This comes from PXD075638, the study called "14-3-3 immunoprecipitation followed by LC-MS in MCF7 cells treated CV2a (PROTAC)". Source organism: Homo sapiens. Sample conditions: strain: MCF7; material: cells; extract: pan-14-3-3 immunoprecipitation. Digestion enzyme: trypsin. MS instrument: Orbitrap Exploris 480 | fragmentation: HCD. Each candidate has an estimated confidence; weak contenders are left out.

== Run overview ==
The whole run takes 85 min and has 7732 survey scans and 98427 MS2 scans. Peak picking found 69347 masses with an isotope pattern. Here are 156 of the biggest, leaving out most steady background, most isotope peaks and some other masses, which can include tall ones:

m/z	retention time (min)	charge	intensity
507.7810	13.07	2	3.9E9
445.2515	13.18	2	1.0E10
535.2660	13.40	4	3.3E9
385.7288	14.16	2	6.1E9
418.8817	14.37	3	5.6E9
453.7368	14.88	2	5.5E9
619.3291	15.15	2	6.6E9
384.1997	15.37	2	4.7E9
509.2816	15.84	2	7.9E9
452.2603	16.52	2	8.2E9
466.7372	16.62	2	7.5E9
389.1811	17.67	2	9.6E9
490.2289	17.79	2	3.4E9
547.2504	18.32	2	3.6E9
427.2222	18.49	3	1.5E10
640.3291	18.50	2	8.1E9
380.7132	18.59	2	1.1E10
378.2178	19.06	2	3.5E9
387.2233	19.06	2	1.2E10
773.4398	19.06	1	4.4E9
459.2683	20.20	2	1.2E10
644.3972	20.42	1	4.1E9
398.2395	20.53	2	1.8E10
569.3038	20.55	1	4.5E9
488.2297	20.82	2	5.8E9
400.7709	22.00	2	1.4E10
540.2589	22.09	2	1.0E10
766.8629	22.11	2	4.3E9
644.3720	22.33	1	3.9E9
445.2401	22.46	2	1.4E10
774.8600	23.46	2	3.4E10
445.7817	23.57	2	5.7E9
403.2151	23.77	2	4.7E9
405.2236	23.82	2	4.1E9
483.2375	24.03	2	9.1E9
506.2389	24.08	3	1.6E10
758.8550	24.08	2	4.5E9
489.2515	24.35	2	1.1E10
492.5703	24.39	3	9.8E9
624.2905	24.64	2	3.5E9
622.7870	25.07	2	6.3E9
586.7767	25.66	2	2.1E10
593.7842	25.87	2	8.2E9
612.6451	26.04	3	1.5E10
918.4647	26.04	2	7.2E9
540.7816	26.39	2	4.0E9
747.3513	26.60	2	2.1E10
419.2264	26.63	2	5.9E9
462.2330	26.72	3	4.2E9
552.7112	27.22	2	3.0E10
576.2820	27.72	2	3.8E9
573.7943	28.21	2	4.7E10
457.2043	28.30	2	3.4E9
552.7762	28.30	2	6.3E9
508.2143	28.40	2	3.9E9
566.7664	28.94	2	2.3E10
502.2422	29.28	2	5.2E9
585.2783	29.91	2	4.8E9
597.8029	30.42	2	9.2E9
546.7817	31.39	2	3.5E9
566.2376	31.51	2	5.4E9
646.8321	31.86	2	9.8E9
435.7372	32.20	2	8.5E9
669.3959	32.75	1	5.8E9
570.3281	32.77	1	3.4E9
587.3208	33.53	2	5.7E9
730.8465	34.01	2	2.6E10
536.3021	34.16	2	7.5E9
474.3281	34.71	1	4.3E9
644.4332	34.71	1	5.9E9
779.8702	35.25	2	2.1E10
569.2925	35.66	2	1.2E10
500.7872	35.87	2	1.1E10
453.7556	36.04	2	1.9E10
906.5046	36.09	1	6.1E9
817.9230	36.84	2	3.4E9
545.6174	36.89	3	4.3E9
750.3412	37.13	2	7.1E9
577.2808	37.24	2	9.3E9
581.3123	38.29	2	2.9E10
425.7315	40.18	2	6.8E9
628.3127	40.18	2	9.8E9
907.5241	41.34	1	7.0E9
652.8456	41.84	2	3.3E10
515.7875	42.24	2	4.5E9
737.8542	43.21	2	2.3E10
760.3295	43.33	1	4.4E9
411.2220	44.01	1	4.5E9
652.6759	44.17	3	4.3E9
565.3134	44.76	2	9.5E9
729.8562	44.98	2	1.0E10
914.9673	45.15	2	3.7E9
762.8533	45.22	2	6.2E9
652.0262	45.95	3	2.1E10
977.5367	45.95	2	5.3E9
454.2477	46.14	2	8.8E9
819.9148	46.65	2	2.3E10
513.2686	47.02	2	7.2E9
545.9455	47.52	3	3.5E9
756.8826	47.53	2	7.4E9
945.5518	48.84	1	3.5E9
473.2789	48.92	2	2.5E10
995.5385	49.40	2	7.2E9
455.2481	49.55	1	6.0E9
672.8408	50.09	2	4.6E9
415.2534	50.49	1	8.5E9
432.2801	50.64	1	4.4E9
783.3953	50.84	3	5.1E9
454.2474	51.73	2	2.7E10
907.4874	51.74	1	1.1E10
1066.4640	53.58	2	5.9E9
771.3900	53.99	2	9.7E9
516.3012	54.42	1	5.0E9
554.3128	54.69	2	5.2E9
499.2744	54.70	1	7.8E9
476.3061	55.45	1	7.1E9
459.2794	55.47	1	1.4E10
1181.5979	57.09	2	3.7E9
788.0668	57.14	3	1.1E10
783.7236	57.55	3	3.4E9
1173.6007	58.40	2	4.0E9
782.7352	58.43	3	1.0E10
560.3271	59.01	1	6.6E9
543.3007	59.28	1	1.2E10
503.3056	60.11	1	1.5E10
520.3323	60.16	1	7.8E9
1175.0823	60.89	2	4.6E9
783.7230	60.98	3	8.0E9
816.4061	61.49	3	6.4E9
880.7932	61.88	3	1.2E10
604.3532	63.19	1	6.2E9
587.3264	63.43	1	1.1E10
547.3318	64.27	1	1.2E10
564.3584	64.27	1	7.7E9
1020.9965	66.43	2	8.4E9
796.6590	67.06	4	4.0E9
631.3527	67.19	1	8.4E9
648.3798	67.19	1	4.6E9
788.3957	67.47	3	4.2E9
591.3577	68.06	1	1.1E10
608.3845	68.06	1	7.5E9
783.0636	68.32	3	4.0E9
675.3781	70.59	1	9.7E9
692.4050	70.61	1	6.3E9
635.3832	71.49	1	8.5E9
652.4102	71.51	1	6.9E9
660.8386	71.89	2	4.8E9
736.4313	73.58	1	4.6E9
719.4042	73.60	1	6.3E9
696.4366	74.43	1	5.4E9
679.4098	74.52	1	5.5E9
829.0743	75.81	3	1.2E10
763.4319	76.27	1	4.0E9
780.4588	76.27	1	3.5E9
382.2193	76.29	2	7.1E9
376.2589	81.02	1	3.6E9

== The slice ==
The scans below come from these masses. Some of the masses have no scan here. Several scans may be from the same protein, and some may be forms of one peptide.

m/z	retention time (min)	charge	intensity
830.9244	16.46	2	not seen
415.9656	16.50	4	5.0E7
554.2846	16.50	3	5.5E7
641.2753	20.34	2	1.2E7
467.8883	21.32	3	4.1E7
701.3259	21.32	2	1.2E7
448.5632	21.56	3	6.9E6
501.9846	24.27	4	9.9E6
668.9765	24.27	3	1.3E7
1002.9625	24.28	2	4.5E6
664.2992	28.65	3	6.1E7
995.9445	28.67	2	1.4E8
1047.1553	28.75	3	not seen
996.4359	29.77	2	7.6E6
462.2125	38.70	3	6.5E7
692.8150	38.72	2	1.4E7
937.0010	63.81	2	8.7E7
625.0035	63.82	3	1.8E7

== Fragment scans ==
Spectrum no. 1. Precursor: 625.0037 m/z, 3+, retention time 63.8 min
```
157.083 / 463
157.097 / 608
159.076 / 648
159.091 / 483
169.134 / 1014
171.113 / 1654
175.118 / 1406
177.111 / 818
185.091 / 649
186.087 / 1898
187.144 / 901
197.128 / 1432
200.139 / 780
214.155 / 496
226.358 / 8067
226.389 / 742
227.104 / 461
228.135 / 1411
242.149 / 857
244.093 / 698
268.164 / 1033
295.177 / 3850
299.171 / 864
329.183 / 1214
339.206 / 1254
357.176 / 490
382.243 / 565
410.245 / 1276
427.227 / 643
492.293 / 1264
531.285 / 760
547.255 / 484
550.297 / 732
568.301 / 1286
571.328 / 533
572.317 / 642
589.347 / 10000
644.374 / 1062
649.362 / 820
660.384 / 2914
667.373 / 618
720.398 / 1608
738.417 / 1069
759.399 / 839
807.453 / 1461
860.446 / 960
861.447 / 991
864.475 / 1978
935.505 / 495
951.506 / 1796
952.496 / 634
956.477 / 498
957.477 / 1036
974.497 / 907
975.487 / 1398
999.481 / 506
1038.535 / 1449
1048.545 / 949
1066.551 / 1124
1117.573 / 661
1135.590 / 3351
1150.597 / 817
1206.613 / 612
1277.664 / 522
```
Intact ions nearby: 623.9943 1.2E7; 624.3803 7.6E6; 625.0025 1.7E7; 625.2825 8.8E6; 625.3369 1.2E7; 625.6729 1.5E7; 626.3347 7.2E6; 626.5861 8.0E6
Proposed sequence: AVGTPVAAAPSSGFAPGFLR
Certainty: firm, 99%
Not ruled out: none in contention
Assigned peaks:
```
157.083 / 463 "unknown"
157.097 / 608 "internal-VG"
159.076 / 648 "internal-GT"
159.091 / 483 "unknown"
169.134 / 1014 "internal-PV-CO"
171.113 / 1654 "b2"
175.118 / 1406 "y1"
177.111 / 818 "unknown"
185.091 / 649 "internal-PS"
186.087 / 1898 "unknown"
187.144 / 901 "unknown"
197.128 / 1432 "internal-PV"
200.139 / 780 "a3"
214.155 / 496 "unknown"
226.358 / 8067 "unknown"
226.389 / 742 "unknown"
227.104 / 461 "unknown"
228.135 / 1411 "b3"
242.149 / 857 "internal-VAA"
244.093 / 698 "unknown"
268.164 / 1033 "internal-PVA"
295.177 / 3850 "y5^2"
299.171 / 864 "unknown"
329.183 / 1214 "b4"
339.206 / 1254 "internal-PVAA"
357.176 / 490 "unknown"
382.243 / 565 "unknown"
410.245 / 1276 "unknown"
427.227 / 643 "unknown"
492.293 / 1264 "y4"
531.285 / 760 "unknown"
547.255 / 484 "internal-PSSGFA"
550.297 / 732 "unknown"
568.301 / 1286 "y11^2"
571.328 / 533 "unknown"
572.317 / 642 "y5-NH3"
589.347 / 10000 "y5"
644.374 / 1062 "unknown"
649.362 / 820 "b8-H2O"
660.384 / 2914 "y6"
667.373 / 618 "b8"
720.398 / 1608 "b9-H2O"
738.417 / 1069 "b9"
759.399 / 839 "unknown"
807.453 / 1461 "y7"
860.446 / 960 "unknown"
861.447 / 991 "unknown"
864.475 / 1978 "y8"
935.505 / 495 "unknown"
951.506 / 1796 "y9"
952.496 / 634 "unknown"
956.477 / 498 "unknown"
957.477 / 1036 "unknown"
974.497 / 907 "unknown"
975.487 / 1398 "unknown"
999.481 / 506 "unknown"
1038.535 / 1449 "y10"
1048.545 / 949 "b13-H2O"
1066.551 / 1124 "b13"
1117.573 / 661 "y11-H2O"
1135.590 / 3351 "y11"
1150.597 / 817 "unknown"
1206.613 / 612 "unknown"
1277.664 / 522 "y13"
```
Further peaks fit a co-eluting peptide: ANLQIDQINTDLNLER/3 at m/z 623.99, with b2 186.087, b3 299.171, b4 427.227, y4 531.285, y5 644.374, y6 759.399, y7 860.446, y8 974.497

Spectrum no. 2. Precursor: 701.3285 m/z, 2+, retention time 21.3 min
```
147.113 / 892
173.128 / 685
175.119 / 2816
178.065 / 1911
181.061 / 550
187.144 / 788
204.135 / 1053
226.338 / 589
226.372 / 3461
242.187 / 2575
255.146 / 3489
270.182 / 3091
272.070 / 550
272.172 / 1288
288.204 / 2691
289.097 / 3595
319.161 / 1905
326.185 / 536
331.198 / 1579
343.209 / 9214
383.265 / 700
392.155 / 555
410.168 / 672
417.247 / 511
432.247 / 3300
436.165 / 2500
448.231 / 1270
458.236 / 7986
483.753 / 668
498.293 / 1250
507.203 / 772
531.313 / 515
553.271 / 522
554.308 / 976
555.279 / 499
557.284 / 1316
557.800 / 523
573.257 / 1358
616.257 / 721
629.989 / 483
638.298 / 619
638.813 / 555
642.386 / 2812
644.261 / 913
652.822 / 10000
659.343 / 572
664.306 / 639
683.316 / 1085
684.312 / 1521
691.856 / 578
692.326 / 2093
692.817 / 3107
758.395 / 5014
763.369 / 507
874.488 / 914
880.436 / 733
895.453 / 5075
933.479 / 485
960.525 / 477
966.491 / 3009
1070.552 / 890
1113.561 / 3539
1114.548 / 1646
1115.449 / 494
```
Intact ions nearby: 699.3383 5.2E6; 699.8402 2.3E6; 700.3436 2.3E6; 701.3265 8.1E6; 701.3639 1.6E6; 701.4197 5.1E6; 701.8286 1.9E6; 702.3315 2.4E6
Proposed sequence: C[Carbamidomethyl]QFAHGFHELR
Certainty: firm, 99%
Not ruled out: none in contention
Assigned peaks:
```
147.113 / 892 "unknown"
173.128 / 685 "unknown"
175.119 / 2816 "y1"
178.065 / 1911 "unknown"
181.061 / 550 "unknown"
187.144 / 788 "unknown"
204.135 / 1053 "unknown"
226.338 / 589 "unknown"
226.372 / 3461 "unknown"
242.187 / 2575 "unknown"
255.146 / 3489 "unknown"
270.182 / 3091 "unknown"
272.070 / 550 "b2-NH3"
272.172 / 1288 "unknown"
288.204 / 2691 "y2"
289.097 / 3595 "b2"
319.161 / 1905 "unknown"
326.185 / 536 "unknown"
331.198 / 1579 "unknown"
343.209 / 9214 "unknown"
383.265 / 700 "unknown"
392.155 / 555 "unknown"
410.168 / 672 "unknown"
417.247 / 511 "y3"
432.247 / 3300 "unknown"
436.165 / 2500 "b3"
448.231 / 1270 "y7^2"
458.236 / 7986 "unknown"
483.753 / 668 "y8^2"
498.293 / 1250 "unknown"
507.203 / 772 "b4"
531.313 / 515 "unknown"
553.271 / 522 "unknown"
554.308 / 976 "y4"
555.279 / 499 "unknown"
557.284 / 1316 "y9^2"
557.800 / 523 "unknown"
573.257 / 1358 "unknown"
616.257 / 721 "unknown"
629.989 / 483 "unknown"
638.298 / 619 "unknown"
638.813 / 555 "unknown"
642.386 / 2812 "unknown"
644.261 / 913 "b5"
652.822 / 10000 "unknown"
659.343 / 572 "unknown"
664.306 / 639 "unknown"
683.316 / 1085 "unknown"
684.312 / 1521 "unknown"
691.856 / 578 "unknown"
692.326 / 2093 "prec-H2O^2"
692.817 / 3107 "prec-NH3^2"
758.395 / 5014 "y6"
763.369 / 507 "unknown"
874.488 / 914 "unknown"
880.436 / 733 "unknown"
895.453 / 5075 "y7"
933.479 / 485 "unknown"
960.525 / 477 "unknown"
966.491 / 3009 "y8"
1070.552 / 890 "unknown"
1113.561 / 3539 "y9"
1114.548 / 1646 "unknown"
1115.449 / 494 "unknown"
```

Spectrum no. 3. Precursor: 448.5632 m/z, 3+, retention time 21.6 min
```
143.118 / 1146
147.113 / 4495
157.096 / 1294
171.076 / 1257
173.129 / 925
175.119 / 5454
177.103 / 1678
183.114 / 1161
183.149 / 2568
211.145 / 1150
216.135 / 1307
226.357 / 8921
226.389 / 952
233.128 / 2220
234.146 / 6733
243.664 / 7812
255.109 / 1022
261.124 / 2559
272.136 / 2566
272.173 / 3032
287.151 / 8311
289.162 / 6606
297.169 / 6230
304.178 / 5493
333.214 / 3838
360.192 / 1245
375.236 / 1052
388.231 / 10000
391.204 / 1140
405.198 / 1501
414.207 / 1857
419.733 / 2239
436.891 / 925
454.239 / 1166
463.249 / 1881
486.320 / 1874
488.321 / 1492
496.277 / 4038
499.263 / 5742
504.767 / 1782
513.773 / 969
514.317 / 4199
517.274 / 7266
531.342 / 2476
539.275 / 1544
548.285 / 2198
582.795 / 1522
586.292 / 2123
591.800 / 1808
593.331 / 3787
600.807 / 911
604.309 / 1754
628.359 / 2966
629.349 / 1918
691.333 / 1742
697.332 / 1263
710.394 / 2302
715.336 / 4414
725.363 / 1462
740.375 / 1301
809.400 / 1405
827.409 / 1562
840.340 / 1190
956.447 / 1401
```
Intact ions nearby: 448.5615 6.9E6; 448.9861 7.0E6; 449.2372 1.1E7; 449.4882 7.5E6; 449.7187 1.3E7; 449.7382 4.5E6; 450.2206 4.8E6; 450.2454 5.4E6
Proposed sequence: FRPLN[Ammonia-loss]ESEVNR
Certainty: fair, 65%
Not ruled out: none in contention
Assigned peaks:
```
143.118 / 1146 "unknown"
147.113 / 4495 "unknown"
157.096 / 1294 "unknown"
171.076 / 1257 "unknown"
173.129 / 925 "unknown"
175.119 / 5454 "y1"
177.103 / 1678 "unknown"
183.114 / 1161 "unknown"
183.149 / 2568 "internal-PL-CO"
211.145 / 1150 "internal-PL"
216.135 / 1307 "unknown"
226.357 / 8921 "unknown"
226.389 / 952 "unknown"
233.128 / 2220 "unknown"
234.146 / 6733 "unknown"
243.664 / 7812 "unknown"
255.109 / 1022 "unknown"
261.124 / 2559 "unknown"
272.136 / 2566 "y2-NH3"
272.173 / 3032 "unknown"
287.151 / 8311 "b2-NH3"
289.162 / 6606 "y2"
297.169 / 6230 "unknown"
304.178 / 5493 "b2"
333.214 / 3838 "unknown"
360.192 / 1245 "unknown"
375.236 / 1052 "unknown"
388.231 / 10000 "y3"
391.204 / 1140 "unknown"
405.198 / 1501 "b7-H2O^2"
414.207 / 1857 "b7^2"
419.733 / 2239 "unknown"
436.891 / 925 "unknown"
454.239 / 1166 "unknown"
463.249 / 1881 "unknown"
486.320 / 1874 "a4"
488.321 / 1492 "unknown"
496.277 / 4038 "unknown"
499.263 / 5742 "y4-H2O"
504.767 / 1782 "unknown"
513.773 / 969 "unknown"
514.317 / 4199 "b4"
517.274 / 7266 "y4"
531.342 / 2476 "unknown"
539.275 / 1544 "unknown"
548.285 / 2198 "unknown"
582.795 / 1522 "unknown"
586.292 / 2123 "y5-H2O"
591.800 / 1808 "unknown"
593.331 / 3787 "unknown"
600.807 / 911 "unknown"
604.309 / 1754 "y5"
628.359 / 2966 "unknown"
629.349 / 1918 "unknown"
691.333 / 1742 "unknown"
697.332 / 1263 "unknown"
710.394 / 2302 "unknown"
715.336 / 4414 "y6-H2O"
725.363 / 1462 "unknown"
740.375 / 1301 "b6"
809.400 / 1405 "b7-H2O"
827.409 / 1562 "b7"
840.340 / 1190 "unknown"
956.447 / 1401 "b8"
```

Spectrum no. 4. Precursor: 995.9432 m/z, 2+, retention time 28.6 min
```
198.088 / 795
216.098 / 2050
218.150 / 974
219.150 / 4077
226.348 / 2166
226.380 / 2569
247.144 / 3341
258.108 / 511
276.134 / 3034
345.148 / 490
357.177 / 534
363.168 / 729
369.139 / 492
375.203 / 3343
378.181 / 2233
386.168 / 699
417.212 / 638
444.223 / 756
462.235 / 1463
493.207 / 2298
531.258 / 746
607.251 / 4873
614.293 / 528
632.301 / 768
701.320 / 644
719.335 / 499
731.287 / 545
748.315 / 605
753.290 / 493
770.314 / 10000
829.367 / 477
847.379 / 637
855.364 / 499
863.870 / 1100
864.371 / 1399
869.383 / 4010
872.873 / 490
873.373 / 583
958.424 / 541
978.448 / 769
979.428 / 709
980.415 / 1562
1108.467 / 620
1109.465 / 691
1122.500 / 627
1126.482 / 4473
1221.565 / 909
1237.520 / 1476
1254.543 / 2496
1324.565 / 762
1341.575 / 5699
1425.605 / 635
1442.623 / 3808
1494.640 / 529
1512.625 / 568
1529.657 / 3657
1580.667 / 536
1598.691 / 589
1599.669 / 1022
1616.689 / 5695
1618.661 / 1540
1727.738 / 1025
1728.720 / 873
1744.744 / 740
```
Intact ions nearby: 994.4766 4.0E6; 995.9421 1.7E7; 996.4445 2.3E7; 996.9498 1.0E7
Proposed sequence: VFQSSTSQEQVYNDC[Carbamidomethyl]AK
Certainty: firm, 99%
Not ruled out: none in contention
Assigned peaks:
```
198.088 / 795 "internal-QS-H2O"
216.098 / 2050 "internal-QS"
218.150 / 974 "y2"
219.150 / 4077 "a2"
226.348 / 2166 "unknown"
226.380 / 2569 "unknown"
247.144 / 3341 "b2"
258.108 / 511 "internal-QE"
276.134 / 3034 "internal-FQ"
345.148 / 490 "unknown"
357.177 / 534 "internal-EQV"
363.168 / 729 "internal-FQS"
369.139 / 492 "unknown"
375.203 / 3343 "b3"
378.181 / 2233 "y3"
386.168 / 699 "internal-QEQ"
417.212 / 638 "unknown"
444.223 / 756 "b4-H2O"
462.235 / 1463 "b4"
493.207 / 2298 "y4"
531.258 / 746 "b5-H2O"
607.251 / 4873 "y5"
614.293 / 528 "unknown"
632.301 / 768 "b6-H2O"
701.320 / 644 "unknown"
719.335 / 499 "b7-H2O"
731.287 / 545 "unknown"
748.315 / 605 "unknown"
753.290 / 493 "y6-NH3"
770.314 / 10000 "y6"
829.367 / 477 "unknown"
847.379 / 637 "unknown"
855.364 / 499 "unknown"
863.870 / 1100 "y15-H2O^2"
864.371 / 1399 "y15-H2O^2 M+1"
869.383 / 4010 "y7"
872.873 / 490 "y15^2"
873.373 / 583 "y15^2 M+1"
958.424 / 541 "unknown"
978.448 / 769 "unknown"
979.428 / 709 "y8-H2O"
980.415 / 1562 "y8-NH3"
1108.467 / 620 "y9-H2O"
1109.465 / 691 "y9-NH3"
1122.500 / 627 "b10"
1126.482 / 4473 "y9"
1221.565 / 909 "b11"
1237.520 / 1476 "y10-NH3"
1254.543 / 2496 "y10"
1324.565 / 762 "unknown"
1341.575 / 5699 "y11"
1425.605 / 635 "y12-NH3"
1442.623 / 3808 "y12"
1494.640 / 529 "unknown"
1512.625 / 568 "y13-NH3"
1529.657 / 3657 "y13"
1580.667 / 536 "unknown"
1598.691 / 589 "unknown"
1599.669 / 1022 "y14-NH3"
1616.689 / 5695 "y14"
1618.661 / 1540 "unknown"
1727.738 / 1025 "unknown"
1728.720 / 873 "unknown"
1744.744 / 740 "y15"
```

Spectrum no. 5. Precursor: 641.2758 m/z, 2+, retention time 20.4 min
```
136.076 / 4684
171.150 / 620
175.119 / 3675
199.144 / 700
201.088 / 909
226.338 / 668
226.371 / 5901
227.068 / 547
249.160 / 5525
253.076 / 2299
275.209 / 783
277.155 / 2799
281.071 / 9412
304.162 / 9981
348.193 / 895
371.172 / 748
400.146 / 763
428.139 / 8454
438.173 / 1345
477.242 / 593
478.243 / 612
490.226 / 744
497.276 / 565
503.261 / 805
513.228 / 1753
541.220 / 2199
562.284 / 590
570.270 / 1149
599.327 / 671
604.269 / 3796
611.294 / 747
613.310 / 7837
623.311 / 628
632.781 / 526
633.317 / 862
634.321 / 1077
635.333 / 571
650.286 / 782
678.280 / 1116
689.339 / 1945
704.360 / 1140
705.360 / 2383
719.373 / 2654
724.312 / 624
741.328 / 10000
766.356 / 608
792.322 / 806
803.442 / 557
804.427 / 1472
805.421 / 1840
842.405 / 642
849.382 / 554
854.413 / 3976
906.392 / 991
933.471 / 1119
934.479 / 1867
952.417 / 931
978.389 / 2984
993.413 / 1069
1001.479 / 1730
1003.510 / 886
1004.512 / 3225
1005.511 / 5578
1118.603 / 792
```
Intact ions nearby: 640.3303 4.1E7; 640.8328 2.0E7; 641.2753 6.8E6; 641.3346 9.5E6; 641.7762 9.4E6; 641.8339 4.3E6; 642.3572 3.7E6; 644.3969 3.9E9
Proposed sequence: C[Pyro-carbamidomethyl]HFIHNADER
Certainty: fair, 75%
Not ruled out: none in contention
Assigned peaks:
```
136.076 / 4684 "unknown"
171.150 / 620 "unknown"
175.119 / 3675 "y1"
199.144 / 700 "unknown"
201.088 / 909 "unknown"
226.338 / 668 "unknown"
226.371 / 5901 "unknown"
227.068 / 547 "unknown"
249.160 / 5525 "unknown"
253.076 / 2299 "a2"
275.209 / 783 "unknown"
277.155 / 2799 "unknown"
281.071 / 9412 "b2"
304.162 / 9981 "y2"
348.193 / 895 "unknown"
371.172 / 748 "y6^2"
400.146 / 763 "a3"
428.139 / 8454 "b3"
438.173 / 1345 "internal-HNAD"
477.242 / 593 "unknown"
478.243 / 612 "unknown"
490.226 / 744 "y4"
497.276 / 565 "unknown"
503.261 / 805 "unknown"
513.228 / 1753 "a4"
541.220 / 2199 "b4"
562.284 / 590 "unknown"
570.270 / 1149 "unknown"
599.327 / 671 "unknown"
604.269 / 3796 "y5"
611.294 / 747 "unknown"
613.310 / 7837 "unknown"
623.311 / 628 "unknown"
632.781 / 526 "unknown"
633.317 / 862 "unknown"
634.321 / 1077 "unknown"
635.333 / 571 "unknown"
650.286 / 782 "a5"
678.280 / 1116 "b5"
689.339 / 1945 "unknown"
704.360 / 1140 "unknown"
705.360 / 2383 "unknown"
719.373 / 2654 "unknown"
724.312 / 624 "unknown"
741.328 / 10000 "y6"
766.356 / 608 "unknown"
792.322 / 806 "b6"
803.442 / 557 "unknown"
804.427 / 1472 "unknown"
805.421 / 1840 "unknown"
842.405 / 642 "unknown"
849.382 / 554 "unknown"
854.413 / 3976 "y7"
906.392 / 991 "unknown"
933.471 / 1119 "unknown"
934.479 / 1867 "unknown"
952.417 / 931 "unknown"
978.389 / 2984 "b8"
993.413 / 1069 "unknown"
1001.479 / 1730 "y8"
1003.510 / 886 "unknown"
1004.512 / 3225 "unknown"
1005.511 / 5578 "unknown"
1118.603 / 792 "unknown"
```

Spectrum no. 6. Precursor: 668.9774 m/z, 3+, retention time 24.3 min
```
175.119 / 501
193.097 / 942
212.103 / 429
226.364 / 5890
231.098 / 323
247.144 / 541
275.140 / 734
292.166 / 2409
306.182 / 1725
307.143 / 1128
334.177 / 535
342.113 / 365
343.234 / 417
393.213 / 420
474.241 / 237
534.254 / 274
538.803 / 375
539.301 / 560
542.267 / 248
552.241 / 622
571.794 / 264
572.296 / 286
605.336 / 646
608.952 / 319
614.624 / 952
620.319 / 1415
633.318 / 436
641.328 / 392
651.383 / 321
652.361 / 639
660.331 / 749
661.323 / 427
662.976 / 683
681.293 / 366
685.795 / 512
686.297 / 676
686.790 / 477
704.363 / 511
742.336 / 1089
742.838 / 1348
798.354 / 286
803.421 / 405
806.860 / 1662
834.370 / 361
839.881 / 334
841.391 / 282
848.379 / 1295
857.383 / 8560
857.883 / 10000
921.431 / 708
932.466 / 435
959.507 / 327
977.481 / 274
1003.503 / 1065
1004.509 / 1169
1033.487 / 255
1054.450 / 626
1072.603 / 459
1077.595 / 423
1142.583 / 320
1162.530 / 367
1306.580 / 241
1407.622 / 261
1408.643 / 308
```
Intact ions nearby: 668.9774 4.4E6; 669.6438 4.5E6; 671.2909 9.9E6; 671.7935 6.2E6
Proposed sequence: YKTELC[Carbamidomethyl]RPFEESGTC[Carbamidomethyl]K
Certainty: firm, 99%
Not ruled out: none in contention
Assigned peaks:
```
175.119 / 501 "unknown"
193.097 / 942 "unknown"
212.103 / 429 "unknown"
226.364 / 5890 "unknown"
231.098 / 323 "unknown"
247.144 / 541 "unknown"
275.140 / 734 "b2-NH3"
292.166 / 2409 "b2"
306.182 / 1725 "unknown"
307.143 / 1128 "y2"
334.177 / 535 "unknown"
342.113 / 365 "unknown"
343.234 / 417 "unknown"
393.213 / 420 "b3"
474.241 / 237 "unknown"
534.254 / 274 "unknown"
538.803 / 375 "unknown"
539.301 / 560 "unknown"
542.267 / 248 "unknown"
552.241 / 622 "y5"
571.794 / 264 "unknown"
572.296 / 286 "unknown"
605.336 / 646 "unknown"
608.952 / 319 "unknown"
614.624 / 952 "y15^3"
620.319 / 1415 "unknown"
633.318 / 436 "unknown"
641.328 / 392 "unknown"
651.383 / 321 "unknown"
652.361 / 639 "unknown"
660.331 / 749 "unknown"
661.323 / 427 "unknown"
662.976 / 683 "prec-H2O^3"
681.293 / 366 "y6"
685.795 / 512 "y11^2"
686.297 / 676 "y11^2 M+1"
686.790 / 477 "unknown"
704.363 / 511 "unknown"
742.336 / 1089 "y12^2"
742.838 / 1348 "y12^2 M+1"
798.354 / 286 "unknown"
803.421 / 405 "unknown"
806.860 / 1662 "y13^2"
834.370 / 361 "unknown"
839.881 / 334 "unknown"
841.391 / 282 "unknown"
848.379 / 1295 "y14-H2O^2"
857.383 / 8560 "y14^2"
857.883 / 10000 "y14^2 M+1"
921.431 / 708 "y15^2"
932.466 / 435 "unknown"
959.507 / 327 "unknown"
977.481 / 274 "unknown"
1003.503 / 1065 "unknown"
1004.509 / 1169 "unknown"
1033.487 / 255 "unknown"
1054.450 / 626 "y9"
1072.603 / 459 "unknown"
1077.595 / 423 "unknown"
1142.583 / 320 "unknown"
1162.530 / 367 "unknown"
1306.580 / 241 "unknown"
1407.622 / 261 "unknown"
1408.643 / 308 "unknown"
```

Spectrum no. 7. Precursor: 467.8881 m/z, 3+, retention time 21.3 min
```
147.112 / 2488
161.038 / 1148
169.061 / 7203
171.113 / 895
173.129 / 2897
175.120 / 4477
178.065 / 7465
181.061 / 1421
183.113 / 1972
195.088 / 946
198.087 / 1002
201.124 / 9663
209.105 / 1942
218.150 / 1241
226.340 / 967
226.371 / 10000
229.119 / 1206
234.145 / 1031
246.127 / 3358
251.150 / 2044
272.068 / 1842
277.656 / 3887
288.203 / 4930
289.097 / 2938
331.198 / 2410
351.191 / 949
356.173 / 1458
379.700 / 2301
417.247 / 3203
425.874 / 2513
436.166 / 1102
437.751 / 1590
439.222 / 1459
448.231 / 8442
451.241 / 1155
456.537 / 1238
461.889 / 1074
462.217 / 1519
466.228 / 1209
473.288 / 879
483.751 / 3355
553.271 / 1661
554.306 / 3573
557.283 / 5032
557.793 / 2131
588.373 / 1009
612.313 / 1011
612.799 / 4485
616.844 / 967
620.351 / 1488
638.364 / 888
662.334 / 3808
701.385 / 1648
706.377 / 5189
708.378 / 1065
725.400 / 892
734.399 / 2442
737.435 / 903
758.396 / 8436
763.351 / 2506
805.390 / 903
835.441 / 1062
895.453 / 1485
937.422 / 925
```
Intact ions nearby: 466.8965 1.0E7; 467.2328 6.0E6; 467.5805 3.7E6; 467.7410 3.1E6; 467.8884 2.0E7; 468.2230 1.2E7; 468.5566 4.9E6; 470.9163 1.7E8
Same neutral mass as scan 2, at another charge and at about the same time. Recurring here: scan 2's y2, y3, y4, y6, y7, y7^2, y8^2 and y9^2.
Proposed sequence: C[Carbamidomethyl]QFAHGFHELR
Certainty: firm, 99%
Not ruled out: none in contention
Assigned peaks:
```
147.112 / 2488 "unknown"
161.038 / 1148 "unknown"
169.061 / 7203 "unknown"
171.113 / 895 "unknown"
173.129 / 2897 "unknown"
175.120 / 4477 "y1"
178.065 / 7465 "unknown"
181.061 / 1421 "unknown"
183.113 / 1972 "unknown"
195.088 / 946 "internal-HG"
198.087 / 1002 "unknown"
201.124 / 9663 "unknown"
209.105 / 1942 "internal-AH"
218.150 / 1241 "unknown"
226.340 / 967 "unknown"
226.371 / 10000 "unknown"
229.119 / 1206 "unknown"
234.145 / 1031 "unknown"
246.127 / 3358 "unknown"
251.150 / 2044 "unknown"
272.068 / 1842 "b2-NH3"
277.656 / 3887 "y4^2"
288.203 / 4930 "y2"
289.097 / 2938 "b2"
331.198 / 2410 "unknown"
351.191 / 949 "y5^2"
356.173 / 1458 "internal-FAH"
379.700 / 2301 "y6^2"
417.247 / 3203 "y3"
425.874 / 2513 "unknown"
436.166 / 1102 "b3"
437.751 / 1590 "unknown"
439.222 / 1459 "y7-H2O^2"
448.231 / 8442 "y7^2"
451.241 / 1155 "unknown"
456.537 / 1238 "unknown"
461.889 / 1074 "prec-H2O^3"
462.217 / 1519 "prec-NH3^3"
466.228 / 1209 "unknown"
473.288 / 879 "unknown"
483.751 / 3355 "y8^2"
553.271 / 1661 "unknown"
554.306 / 3573 "y4"
557.283 / 5032 "y9^2"
557.793 / 2131 "unknown"
588.373 / 1009 "unknown"
612.313 / 1011 "y10-H2O^2"
612.799 / 4485 "y10-NH3^2"
616.844 / 967 "unknown"
620.351 / 1488 "unknown"
638.364 / 888 "unknown"
662.334 / 3808 "unknown"
701.385 / 1648 "unknown"
706.377 / 5189 "unknown"
708.378 / 1065 "unknown"
725.400 / 892 "unknown"
734.399 / 2442 "unknown"
737.435 / 903 "unknown"
758.396 / 8436 "y6"
763.351 / 2506 "unknown"
805.390 / 903 "unknown"
835.441 / 1062 "unknown"
895.453 / 1485 "y7"
937.422 / 925 "unknown"
```

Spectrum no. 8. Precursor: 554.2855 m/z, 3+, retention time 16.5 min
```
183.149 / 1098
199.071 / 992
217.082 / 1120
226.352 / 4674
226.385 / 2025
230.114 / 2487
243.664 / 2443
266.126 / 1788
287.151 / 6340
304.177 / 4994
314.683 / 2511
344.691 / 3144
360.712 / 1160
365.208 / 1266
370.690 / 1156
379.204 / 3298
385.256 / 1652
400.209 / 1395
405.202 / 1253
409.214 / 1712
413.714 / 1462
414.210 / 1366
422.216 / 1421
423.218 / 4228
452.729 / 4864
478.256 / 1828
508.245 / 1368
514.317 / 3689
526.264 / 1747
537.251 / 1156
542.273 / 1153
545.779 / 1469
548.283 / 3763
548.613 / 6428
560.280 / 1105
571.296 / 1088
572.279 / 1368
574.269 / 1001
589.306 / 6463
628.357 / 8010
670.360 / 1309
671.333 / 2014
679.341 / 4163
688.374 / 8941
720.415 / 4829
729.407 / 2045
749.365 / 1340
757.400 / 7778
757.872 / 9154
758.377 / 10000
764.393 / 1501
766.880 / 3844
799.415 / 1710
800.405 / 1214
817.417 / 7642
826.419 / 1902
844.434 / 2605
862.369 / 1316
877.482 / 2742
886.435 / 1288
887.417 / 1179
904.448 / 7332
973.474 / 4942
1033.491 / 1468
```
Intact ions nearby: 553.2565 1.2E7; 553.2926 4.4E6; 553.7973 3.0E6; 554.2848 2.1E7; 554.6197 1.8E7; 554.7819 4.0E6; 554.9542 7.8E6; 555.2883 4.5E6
Proposed sequence: FRPLNESEVNRGDK
Certainty: firm, 99%
Not ruled out: none in contention
Assigned peaks:
```
183.149 / 1098 "unknown"
199.071 / 992 "internal-ES-H2O"
217.082 / 1120 "internal-ES"
226.352 / 4674 "unknown"
226.385 / 2025 "unknown"
230.114 / 2487 "unknown"
243.664 / 2443 "unknown"
266.126 / 1788 "unknown"
287.151 / 6340 "b2-NH3"
304.177 / 4994 "b2"
314.683 / 2511 "b5^2"
344.691 / 3144 "y6^2"
360.712 / 1160 "unknown"
365.208 / 1266 "unknown"
370.690 / 1156 "b6-NH3^2"
379.204 / 3298 "b6^2"
385.256 / 1652 "unknown"
400.209 / 1395 "y7-H2O^2"
405.202 / 1253 "unknown"
409.214 / 1712 "y7^2"
413.714 / 1462 "b7-H2O^2"
414.210 / 1366 "b7-NH3^2"
422.216 / 1421 "unknown"
423.218 / 4228 "unknown"
452.729 / 4864 "y8^2"
478.256 / 1828 "unknown"
508.245 / 1368 "y9-H2O^2"
514.317 / 3689 "b4"
526.264 / 1747 "unknown"
537.251 / 1156 "unknown"
542.273 / 1153 "unknown"
545.779 / 1469 "unknown"
548.283 / 3763 "prec-H2O^3"
548.613 / 6428 "prec-NH3^3"
560.280 / 1105 "unknown"
571.296 / 1088 "y5-H2O"
572.279 / 1368 "y5-NH3"
574.269 / 1001 "y10^2"
589.306 / 6463 "y5"
628.357 / 8010 "b5"
670.360 / 1309 "y6-H2O"
671.333 / 2014 "unknown"
679.341 / 4163 "y12^2"
688.374 / 8941 "y6"
720.415 / 4829 "unknown"
729.407 / 2045 "a6"
749.365 / 1340 "b13-NH3^2"
757.400 / 7778 "b6"
757.872 / 9154 "b13^2"
758.377 / 10000 "b13^2 M+1"
764.393 / 1501 "unknown"
766.880 / 3844 "unknown"
799.415 / 1710 "y7-H2O"
800.405 / 1214 "unknown"
817.417 / 7642 "y7"
826.419 / 1902 "b7-H2O"
844.434 / 2605 "b7"
862.369 / 1316 "unknown"
877.482 / 2742 "unknown"
886.435 / 1288 "y8-H2O"
887.417 / 1179 "y8-NH3"
904.448 / 7332 "y8"
973.474 / 4942 "b8"
1033.491 / 1468 "y9"
```

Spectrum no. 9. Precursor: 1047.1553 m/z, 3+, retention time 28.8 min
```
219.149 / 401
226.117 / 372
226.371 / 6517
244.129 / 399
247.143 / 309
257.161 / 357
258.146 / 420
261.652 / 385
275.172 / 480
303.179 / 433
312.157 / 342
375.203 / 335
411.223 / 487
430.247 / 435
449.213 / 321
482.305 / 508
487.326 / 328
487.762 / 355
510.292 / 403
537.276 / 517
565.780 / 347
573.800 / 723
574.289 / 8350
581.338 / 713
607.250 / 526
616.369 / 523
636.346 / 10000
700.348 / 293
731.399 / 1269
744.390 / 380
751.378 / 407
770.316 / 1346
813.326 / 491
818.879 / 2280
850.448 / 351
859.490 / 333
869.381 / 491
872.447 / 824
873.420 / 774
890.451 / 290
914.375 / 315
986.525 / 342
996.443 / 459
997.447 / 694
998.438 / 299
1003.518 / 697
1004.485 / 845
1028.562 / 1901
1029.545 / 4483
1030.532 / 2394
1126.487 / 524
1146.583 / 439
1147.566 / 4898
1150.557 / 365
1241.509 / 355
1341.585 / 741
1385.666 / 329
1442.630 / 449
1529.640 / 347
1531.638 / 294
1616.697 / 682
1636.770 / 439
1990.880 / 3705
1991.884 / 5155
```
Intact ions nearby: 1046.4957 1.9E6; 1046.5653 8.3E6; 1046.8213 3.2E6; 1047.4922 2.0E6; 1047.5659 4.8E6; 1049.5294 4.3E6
Compared with scan 4, the neutral mass is about 1148.57 Da heavier. The peaks in common include that scan's y5, y6, y7, y9, y11, y12, y13 and y14.
Proposed sequence: IASKPYAFDRVFQSSTSQEQVYNDC[Carbamidomethyl]AK
Certainty: good, 90%
Not ruled out: none in contention
Assigned peaks:
```
219.149 / 401 "unknown"
226.117 / 372 "unknown"
226.371 / 6517 "unknown"
244.129 / 399 "unknown"
247.143 / 309 "unknown"
257.161 / 357 "unknown"
258.146 / 420 "unknown"
261.652 / 385 "unknown"
275.172 / 480 "unknown"
303.179 / 433 "unknown"
312.157 / 342 "unknown"
375.203 / 335 "unknown"
411.223 / 487 "unknown"
430.247 / 435 "unknown"
449.213 / 321 "unknown"
482.305 / 508 "unknown"
487.326 / 328 "unknown"
487.762 / 355 "unknown"
510.292 / 403 "unknown"
537.276 / 517 "unknown"
565.780 / 347 "unknown"
573.800 / 723 "unknown"
574.289 / 8350 "unknown"
581.338 / 713 "unknown"
607.250 / 526 "y5"
616.369 / 523 "unknown"
636.346 / 10000 "unknown"
700.348 / 293 "unknown"
731.399 / 1269 "b7"
744.390 / 380 "unknown"
751.378 / 407 "unknown"
770.316 / 1346 "y6"
813.326 / 491 "unknown"
818.879 / 2280 "unknown"
850.448 / 351 "unknown"
859.490 / 333 "unknown"
869.381 / 491 "y7"
872.447 / 824 "unknown"
873.420 / 774 "unknown"
890.451 / 290 "unknown"
914.375 / 315 "unknown"
986.525 / 342 "unknown"
996.443 / 459 "unknown"
997.447 / 694 "y8"
998.438 / 299 "unknown"
1003.518 / 697 "unknown"
1004.485 / 845 "unknown"
1028.562 / 1901 "unknown"
1029.545 / 4483 "unknown"
1030.532 / 2394 "unknown"
1126.487 / 524 "y9"
1146.583 / 439 "unknown"
1147.566 / 4898 "unknown"
1150.557 / 365 "unknown"
1241.509 / 355 "unknown"
1341.585 / 741 "y11"
1385.666 / 329 "unknown"
1442.630 / 449 "y12"
1529.640 / 347 "y13"
1531.638 / 294 "unknown"
1616.697 / 682 "y14"
1636.770 / 439 "unknown"
1990.880 / 3705 "y17"
1991.884 / 5155 "y17 M+1"
```

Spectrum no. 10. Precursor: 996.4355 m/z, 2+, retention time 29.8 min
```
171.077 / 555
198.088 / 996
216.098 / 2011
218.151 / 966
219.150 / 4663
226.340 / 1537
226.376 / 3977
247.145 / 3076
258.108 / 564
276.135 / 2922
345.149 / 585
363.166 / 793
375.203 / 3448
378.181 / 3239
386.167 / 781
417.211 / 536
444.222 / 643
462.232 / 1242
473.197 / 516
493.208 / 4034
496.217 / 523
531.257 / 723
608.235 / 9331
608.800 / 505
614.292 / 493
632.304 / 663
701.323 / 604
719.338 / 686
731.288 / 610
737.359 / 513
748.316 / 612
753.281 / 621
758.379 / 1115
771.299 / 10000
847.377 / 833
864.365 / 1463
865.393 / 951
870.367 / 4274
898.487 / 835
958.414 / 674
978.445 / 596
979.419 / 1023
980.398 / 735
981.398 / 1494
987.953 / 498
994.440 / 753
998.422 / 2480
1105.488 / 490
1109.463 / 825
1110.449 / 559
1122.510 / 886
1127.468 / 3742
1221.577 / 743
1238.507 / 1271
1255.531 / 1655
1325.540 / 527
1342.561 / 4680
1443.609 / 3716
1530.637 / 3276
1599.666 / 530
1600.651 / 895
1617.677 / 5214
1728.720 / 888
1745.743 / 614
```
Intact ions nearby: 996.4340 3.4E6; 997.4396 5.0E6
Against scan 4, this peptide measures about 0.98 Da heavier. Shared peaks include scan 4's b2, b3, b4, b10, b11, y2, y3 and y4. Shifted by that mass: that scan's y5 to 608.235, y6 to 771.299, y7 to 870.367, y9 to 1127.468, y10 to 1255.531.
Proposed sequence: VFQSSTSQEQVYN[Deamidated]DC[Carbamidomethyl]AK
Certainty: firm, 99%
Not ruled out: none in contention
Assigned peaks:
```
171.077 / 555 "unknown"
198.088 / 996 "internal-QS-H2O"
216.098 / 2011 "internal-QS"
218.151 / 966 "y2"
219.150 / 4663 "a2"
226.340 / 1537 "unknown"
226.376 / 3977 "unknown"
247.145 / 3076 "b2"
258.108 / 564 "internal-QE"
276.135 / 2922 "internal-FQ"
345.149 / 585 "unknown"
363.166 / 793 "internal-FQS"
375.203 / 3448 "b3"
378.181 / 3239 "y3"
386.167 / 781 "internal-QEQ"
417.211 / 536 "unknown"
444.222 / 643 "b4-H2O"
462.232 / 1242 "b4"
473.197 / 516 "internal-SQEQ"
493.208 / 4034 "y4"
496.217 / 523 "unknown"
531.257 / 723 "b5-H2O"
608.235 / 9331 "y5"
608.800 / 505 "unknown"
614.292 / 493 "unknown"
632.304 / 663 "b6-H2O"
701.323 / 604 "unknown"
719.338 / 686 "b7-H2O"
731.288 / 610 "unknown"
737.359 / 513 "unknown"
748.316 / 612 "unknown"
753.281 / 621 "unknown"
758.379 / 1115 "unknown"
771.299 / 10000 "y6"
847.377 / 833 "unknown"
864.365 / 1463 "y15-H2O^2"
865.393 / 951 "unknown"
870.367 / 4274 "y7"
898.487 / 835 "unknown"
958.414 / 674 "unknown"
978.445 / 596 "unknown"
979.419 / 1023 "unknown"
980.398 / 735 "unknown"
981.398 / 1494 "y8-NH3"
987.953 / 498 "unknown"
994.440 / 753 "b9"
998.422 / 2480 "y8"
1105.488 / 490 "b10-NH3"
1109.463 / 825 "y9-H2O"
1110.449 / 559 "y9-NH3"
1122.510 / 886 "b10"
1127.468 / 3742 "y9"
1221.577 / 743 "b11"
1238.507 / 1271 "y10-NH3"
1255.531 / 1655 "y10"
1325.540 / 527 "y11-NH3"
1342.561 / 4680 "y11"
1443.609 / 3716 "y12"
1530.637 / 3276 "y13"
1599.666 / 530 "y14-H2O"
1600.651 / 895 "y14-NH3"
1617.677 / 5214 "y14"
1728.720 / 888 "y15-NH3"
1745.743 / 614 "y15"
```

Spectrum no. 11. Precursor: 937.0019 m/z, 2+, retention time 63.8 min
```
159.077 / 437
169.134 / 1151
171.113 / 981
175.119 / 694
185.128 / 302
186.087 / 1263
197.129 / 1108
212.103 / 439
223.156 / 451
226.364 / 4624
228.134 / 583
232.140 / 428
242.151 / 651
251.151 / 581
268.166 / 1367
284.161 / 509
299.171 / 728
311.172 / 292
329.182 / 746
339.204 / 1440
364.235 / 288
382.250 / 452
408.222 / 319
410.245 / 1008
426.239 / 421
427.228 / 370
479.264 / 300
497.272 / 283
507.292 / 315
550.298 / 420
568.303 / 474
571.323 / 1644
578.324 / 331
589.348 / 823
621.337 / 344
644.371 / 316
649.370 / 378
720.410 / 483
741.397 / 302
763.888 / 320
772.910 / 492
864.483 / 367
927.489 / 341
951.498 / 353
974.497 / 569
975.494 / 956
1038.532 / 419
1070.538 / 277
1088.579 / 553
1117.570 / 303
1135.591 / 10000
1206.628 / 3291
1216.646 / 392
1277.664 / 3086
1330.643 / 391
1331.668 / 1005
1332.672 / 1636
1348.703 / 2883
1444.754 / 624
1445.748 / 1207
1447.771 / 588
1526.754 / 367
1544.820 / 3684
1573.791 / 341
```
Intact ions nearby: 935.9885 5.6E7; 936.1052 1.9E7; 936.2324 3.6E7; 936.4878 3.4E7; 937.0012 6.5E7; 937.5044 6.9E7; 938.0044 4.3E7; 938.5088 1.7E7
Same neutral mass as scan 1, in a different charge state and at about the same time. Shared peaks include scan 1's b4, y1, y5, y9, y10, y11, y11^2 and y13.
Proposed sequence: AVGTPVAAAPSSGFAPGFLR
Certainty: firm, 99%
Not ruled out: none in contention
Assigned peaks:
```
159.077 / 437 "internal-GT"
169.134 / 1151 "internal-PV-CO"
171.113 / 981 "b2"
175.119 / 694 "y1"
185.128 / 302 "unknown"
186.087 / 1263 "unknown"
197.129 / 1108 "internal-PV"
212.103 / 439 "unknown"
223.156 / 451 "unknown"
226.364 / 4624 "unknown"
228.134 / 583 "b3"
232.140 / 428 "unknown"
242.151 / 651 "internal-VAA"
251.151 / 581 "unknown"
268.166 / 1367 "internal-PVA"
284.161 / 509 "unknown"
299.171 / 728 "unknown"
311.172 / 292 "b4-H2O"
329.182 / 746 "b4"
339.204 / 1440 "internal-PVAA"
364.235 / 288 "unknown"
382.250 / 452 "unknown"
408.222 / 319 "b5-H2O"
410.245 / 1008 "unknown"
426.239 / 421 "b5"
427.228 / 370 "unknown"
479.264 / 300 "unknown"
497.272 / 283 "unknown"
507.292 / 315 "b6-H2O"
550.298 / 420 "unknown"
568.303 / 474 "y11^2"
571.323 / 1644 "unknown"
578.324 / 331 "b7-H2O"
589.348 / 823 "y5"
621.337 / 344 "unknown"
644.371 / 316 "unknown"
649.370 / 378 "b8-H2O"
720.410 / 483 "b9-H2O"
741.397 / 302 "unknown"
763.888 / 320 "unknown"
772.910 / 492 "y16^2"
864.483 / 367 "unknown"
927.489 / 341 "unknown"
951.498 / 353 "y9"
974.497 / 569 "unknown"
975.494 / 956 "unknown"
1038.532 / 419 "y10"
1070.538 / 277 "unknown"
1088.579 / 553 "unknown"
1117.570 / 303 "y11-H2O"
1135.591 / 10000 "y11"
1206.628 / 3291 "y12"
1216.646 / 392 "unknown"
1277.664 / 3086 "y13"
1330.643 / 391 "unknown"
1331.668 / 1005 "y14-NH3"
1332.672 / 1636 "y14-NH3 M+1"
1348.703 / 2883 "y14"
1444.754 / 624 "unknown"
1445.748 / 1207 "unknown"
1447.771 / 588 "y15"
1526.754 / 367 "unknown"
1544.820 / 3684 "y16"
1573.791 / 341 "unknown"
```
Further peaks fit a co-eluting peptide: ANLQIDQINTDLNLER/2 at m/z 935.49, with b2 186.087, b3 299.171, b4 427.228, y5 644.371, y8 974.497

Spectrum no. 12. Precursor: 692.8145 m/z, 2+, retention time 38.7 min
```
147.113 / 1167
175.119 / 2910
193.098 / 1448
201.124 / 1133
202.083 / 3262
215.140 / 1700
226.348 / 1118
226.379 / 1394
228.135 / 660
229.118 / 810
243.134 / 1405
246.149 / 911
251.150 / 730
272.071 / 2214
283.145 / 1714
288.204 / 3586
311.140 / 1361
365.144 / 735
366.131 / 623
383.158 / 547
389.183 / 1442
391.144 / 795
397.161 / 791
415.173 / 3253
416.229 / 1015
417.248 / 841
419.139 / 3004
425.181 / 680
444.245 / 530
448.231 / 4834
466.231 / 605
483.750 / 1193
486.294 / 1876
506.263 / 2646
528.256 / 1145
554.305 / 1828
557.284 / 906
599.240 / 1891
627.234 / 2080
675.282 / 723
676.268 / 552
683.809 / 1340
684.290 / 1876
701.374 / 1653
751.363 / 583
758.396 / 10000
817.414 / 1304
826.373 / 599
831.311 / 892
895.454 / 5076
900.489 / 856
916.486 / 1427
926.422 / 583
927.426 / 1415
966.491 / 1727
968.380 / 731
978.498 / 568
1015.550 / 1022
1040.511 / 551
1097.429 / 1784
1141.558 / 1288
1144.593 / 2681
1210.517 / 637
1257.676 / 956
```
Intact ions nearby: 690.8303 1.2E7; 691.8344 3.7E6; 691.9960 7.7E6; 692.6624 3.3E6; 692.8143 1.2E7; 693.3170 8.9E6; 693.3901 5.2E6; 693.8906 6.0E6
Against scan 2, this peptide measures about 17.03 Da lighter. Shared peaks include that scan's y3, y4, y6, y7, y7^2, y8, y8^2 and y9^2. Shifted by that mass: that scan's b2 to 272.071, b3 to 419.139, b5 to 627.234.
Proposed sequence: C[Carbamidomethyl]Q[Ammonia-loss]FAHGFHELR
Certainty: good, 90%
Not ruled out: none in contention
Assigned peaks:
```
147.113 / 1167 "unknown"
175.119 / 2910 "y1"
193.098 / 1448 "unknown"
201.124 / 1133 "unknown"
202.083 / 3262 "unknown"
215.140 / 1700 "internal-EL-CO"
226.348 / 1118 "unknown"
226.379 / 1394 "unknown"
228.135 / 660 "unknown"
229.118 / 810 "unknown"
243.134 / 1405 "internal-EL"
246.149 / 911 "unknown"
251.150 / 730 "unknown"
272.071 / 2214 "b2"
283.145 / 1714 "unknown"
288.204 / 3586 "y2"
311.140 / 1361 "unknown"
365.144 / 735 "unknown"
366.131 / 623 "unknown"
383.158 / 547 "unknown"
389.183 / 1442 "unknown"
391.144 / 795 "a3"
397.161 / 791 "unknown"
415.173 / 3253 "unknown"
416.229 / 1015 "unknown"
417.248 / 841 "y3"
419.139 / 3004 "b3"
425.181 / 680 "unknown"
444.245 / 530 "unknown"
448.231 / 4834 "y7^2"
466.231 / 605 "unknown"
483.750 / 1193 "y8^2"
486.294 / 1876 "unknown"
506.263 / 2646 "unknown"
528.256 / 1145 "unknown"
554.305 / 1828 "y4"
557.284 / 906 "y9^2"
599.240 / 1891 "a5"
627.234 / 2080 "b5"
675.282 / 723 "unknown"
676.268 / 552 "unknown"
683.809 / 1340 "prec-H2O^2"
684.290 / 1876 "unknown"
701.374 / 1653 "y5"
751.363 / 583 "unknown"
758.396 / 10000 "y6"
817.414 / 1304 "unknown"
826.373 / 599 "unknown"
831.311 / 892 "unknown"
895.454 / 5076 "y7"
900.489 / 856 "unknown"
916.486 / 1427 "unknown"
926.422 / 583 "unknown"
927.426 / 1415 "unknown"
966.491 / 1727 "y8"
968.380 / 731 "b8"
978.498 / 568 "unknown"
1015.550 / 1022 "unknown"
1040.511 / 551 "unknown"
1097.429 / 1784 "b9"
1141.558 / 1288 "unknown"
1144.593 / 2681 "unknown"
1210.517 / 637 "b10"
1257.676 / 956 "unknown"
```

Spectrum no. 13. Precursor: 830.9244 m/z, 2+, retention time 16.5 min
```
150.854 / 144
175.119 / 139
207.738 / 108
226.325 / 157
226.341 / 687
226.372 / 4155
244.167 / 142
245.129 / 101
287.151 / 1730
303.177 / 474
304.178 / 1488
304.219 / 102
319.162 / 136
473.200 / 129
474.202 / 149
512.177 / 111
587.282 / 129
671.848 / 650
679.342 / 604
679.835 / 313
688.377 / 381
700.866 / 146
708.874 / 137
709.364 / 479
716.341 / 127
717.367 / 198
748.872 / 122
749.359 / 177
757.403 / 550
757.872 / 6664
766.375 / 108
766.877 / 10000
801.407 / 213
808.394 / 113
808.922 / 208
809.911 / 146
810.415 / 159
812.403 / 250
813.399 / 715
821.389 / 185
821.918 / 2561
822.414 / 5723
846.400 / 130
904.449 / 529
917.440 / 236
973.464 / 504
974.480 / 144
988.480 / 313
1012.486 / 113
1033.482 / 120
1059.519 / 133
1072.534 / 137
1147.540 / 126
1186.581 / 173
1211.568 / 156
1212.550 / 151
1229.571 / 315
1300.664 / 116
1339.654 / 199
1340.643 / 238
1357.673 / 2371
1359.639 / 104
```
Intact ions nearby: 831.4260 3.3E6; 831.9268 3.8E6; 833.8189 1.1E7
Same neutral mass as scan 8, at another charge and at about the same time. Shared peaks include that scan's b2, b6, b8, b13^2, y6, y8, y9 and y12^2.
Proposed sequence: FRPLNESEVNRGDK
Certainty: firm, 99%
Not ruled out: none in contention
Assigned peaks:
```
150.854 / 144 "unknown"
175.119 / 139 "unknown"
207.738 / 108 "unknown"
226.325 / 157 "unknown"
226.341 / 687 "unknown"
226.372 / 4155 "unknown"
244.167 / 142 "unknown"
245.129 / 101 "unknown"
287.151 / 1730 "b2-NH3"
303.177 / 474 "unknown"
304.178 / 1488 "b2"
304.219 / 102 "unknown"
319.162 / 136 "y3"
473.200 / 129 "unknown"
474.202 / 149 "unknown"
512.177 / 111 "unknown"
587.282 / 129 "unknown"
671.848 / 650 "b11^2"
679.342 / 604 "y12^2"
679.835 / 313 "unknown"
688.377 / 381 "y6"
700.866 / 146 "unknown"
708.874 / 137 "unknown"
709.364 / 479 "unknown"
716.341 / 127 "unknown"
717.367 / 198 "unknown"
748.872 / 122 "b13-H2O^2"
749.359 / 177 "b13-NH3^2"
757.403 / 550 "b6"
757.872 / 6664 "b13^2"
766.375 / 108 "unknown"
766.877 / 10000 "unknown"
801.407 / 213 "unknown"
808.394 / 113 "unknown"
808.922 / 208 "unknown"
809.911 / 146 "unknown"
810.415 / 159 "unknown"
812.403 / 250 "unknown"
813.399 / 715 "unknown"
821.389 / 185 "unknown"
821.918 / 2561 "prec-H2O^2"
822.414 / 5723 "prec-NH3^2"
846.400 / 130 "unknown"
904.449 / 529 "y8"
917.440 / 236 "unknown"
973.464 / 504 "b8"
974.480 / 144 "unknown"
988.480 / 313 "unknown"
1012.486 / 113 "unknown"
1033.482 / 120 "y9"
1059.519 / 133 "unknown"
1072.534 / 137 "b9"
1147.540 / 126 "y10"
1186.581 / 173 "b10"
1211.568 / 156 "unknown"
1212.550 / 151 "unknown"
1229.571 / 315 "unknown"
1300.664 / 116 "unknown"
1339.654 / 199 "y12-H2O"
1340.643 / 238 "y12-NH3"
1357.673 / 2371 "y12"
1359.639 / 104 "unknown"
```
Further peaks fit a co-eluting peptide: EGGGGGDAAAAEGGAGAAASR/2 at m/z 830.37, with y1 175.119, y9 717.367, y11 917.440, y12 988.480, y13 1059.519

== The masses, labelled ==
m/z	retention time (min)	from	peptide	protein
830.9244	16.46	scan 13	FRPLNESEVNRGDK	KIF5B
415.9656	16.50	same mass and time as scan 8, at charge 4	FRPLNESEVNRGDK	KIF5B
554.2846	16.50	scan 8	FRPLNESEVNRGDK	KIF5B
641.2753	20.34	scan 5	C[Pyro-carbamidomethyl]HFIHNADER (uncertain)	ZFP36L2, if the peptide is right
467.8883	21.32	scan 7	C[Carbamidomethyl]QFAHGFHELR	ZFP36L2
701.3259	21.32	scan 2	C[Carbamidomethyl]QFAHGFHELR	ZFP36L2
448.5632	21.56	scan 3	FRPLN[Ammonia-loss]ESEVNR (uncertain)	KIF5B, if the peptide is right
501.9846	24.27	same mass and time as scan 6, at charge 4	YKTELC[Carbamidomethyl]RPFEESGTC[Carbamidomethyl]K	ZFP36L2
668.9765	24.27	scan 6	YKTELC[Carbamidomethyl]RPFEESGTC[Carbamidomethyl]K	ZFP36L2
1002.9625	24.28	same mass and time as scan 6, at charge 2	YKTELC[Carbamidomethyl]RPFEESGTC[Carbamidomethyl]K	ZFP36L2
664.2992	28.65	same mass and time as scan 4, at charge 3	VFQSSTSQEQVYNDC[Carbamidomethyl]AK	KIF5B
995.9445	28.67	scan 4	VFQSSTSQEQVYNDC[Carbamidomethyl]AK	KIF5B
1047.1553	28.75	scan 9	IASKPYAFDRVFQSSTSQEQVYNDC[Carbamidomethyl]AK	KIF5B
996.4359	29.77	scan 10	VFQSSTSQEQVYN[Deamidated]DC[Carbamidomethyl]AK	KIF5B
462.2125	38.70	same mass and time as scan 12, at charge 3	C[Carbamidomethyl]Q[Ammonia-loss]FAHGFHELR	ZFP36L2
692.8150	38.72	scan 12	C[Carbamidomethyl]Q[Ammonia-loss]FAHGFHELR	ZFP36L2
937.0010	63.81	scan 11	AVGTPVAAAPSSGFAPGFLR	ZFP36L2
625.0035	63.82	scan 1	AVGTPVAAAPSSGFAPGFLR	ZFP36L2

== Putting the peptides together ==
- Scans 1, 2, 6, 7, 11 and 12: 3 peptides of mRNA decay activator protein ZFP36L2 (ZFP36L2, P47974). These scans cover residues 35-54, 154-169 and 174-184 of its 494 residues. Scan 5 may belong here too.
- Scans 4, 8, 9, 10 and 13: 3 peptides of Kinesin-1 heavy chain (KIF5B, P33176). These scans cover residues 15-28 and 41-67 of its 963 residues. Scan 3 may belong here too.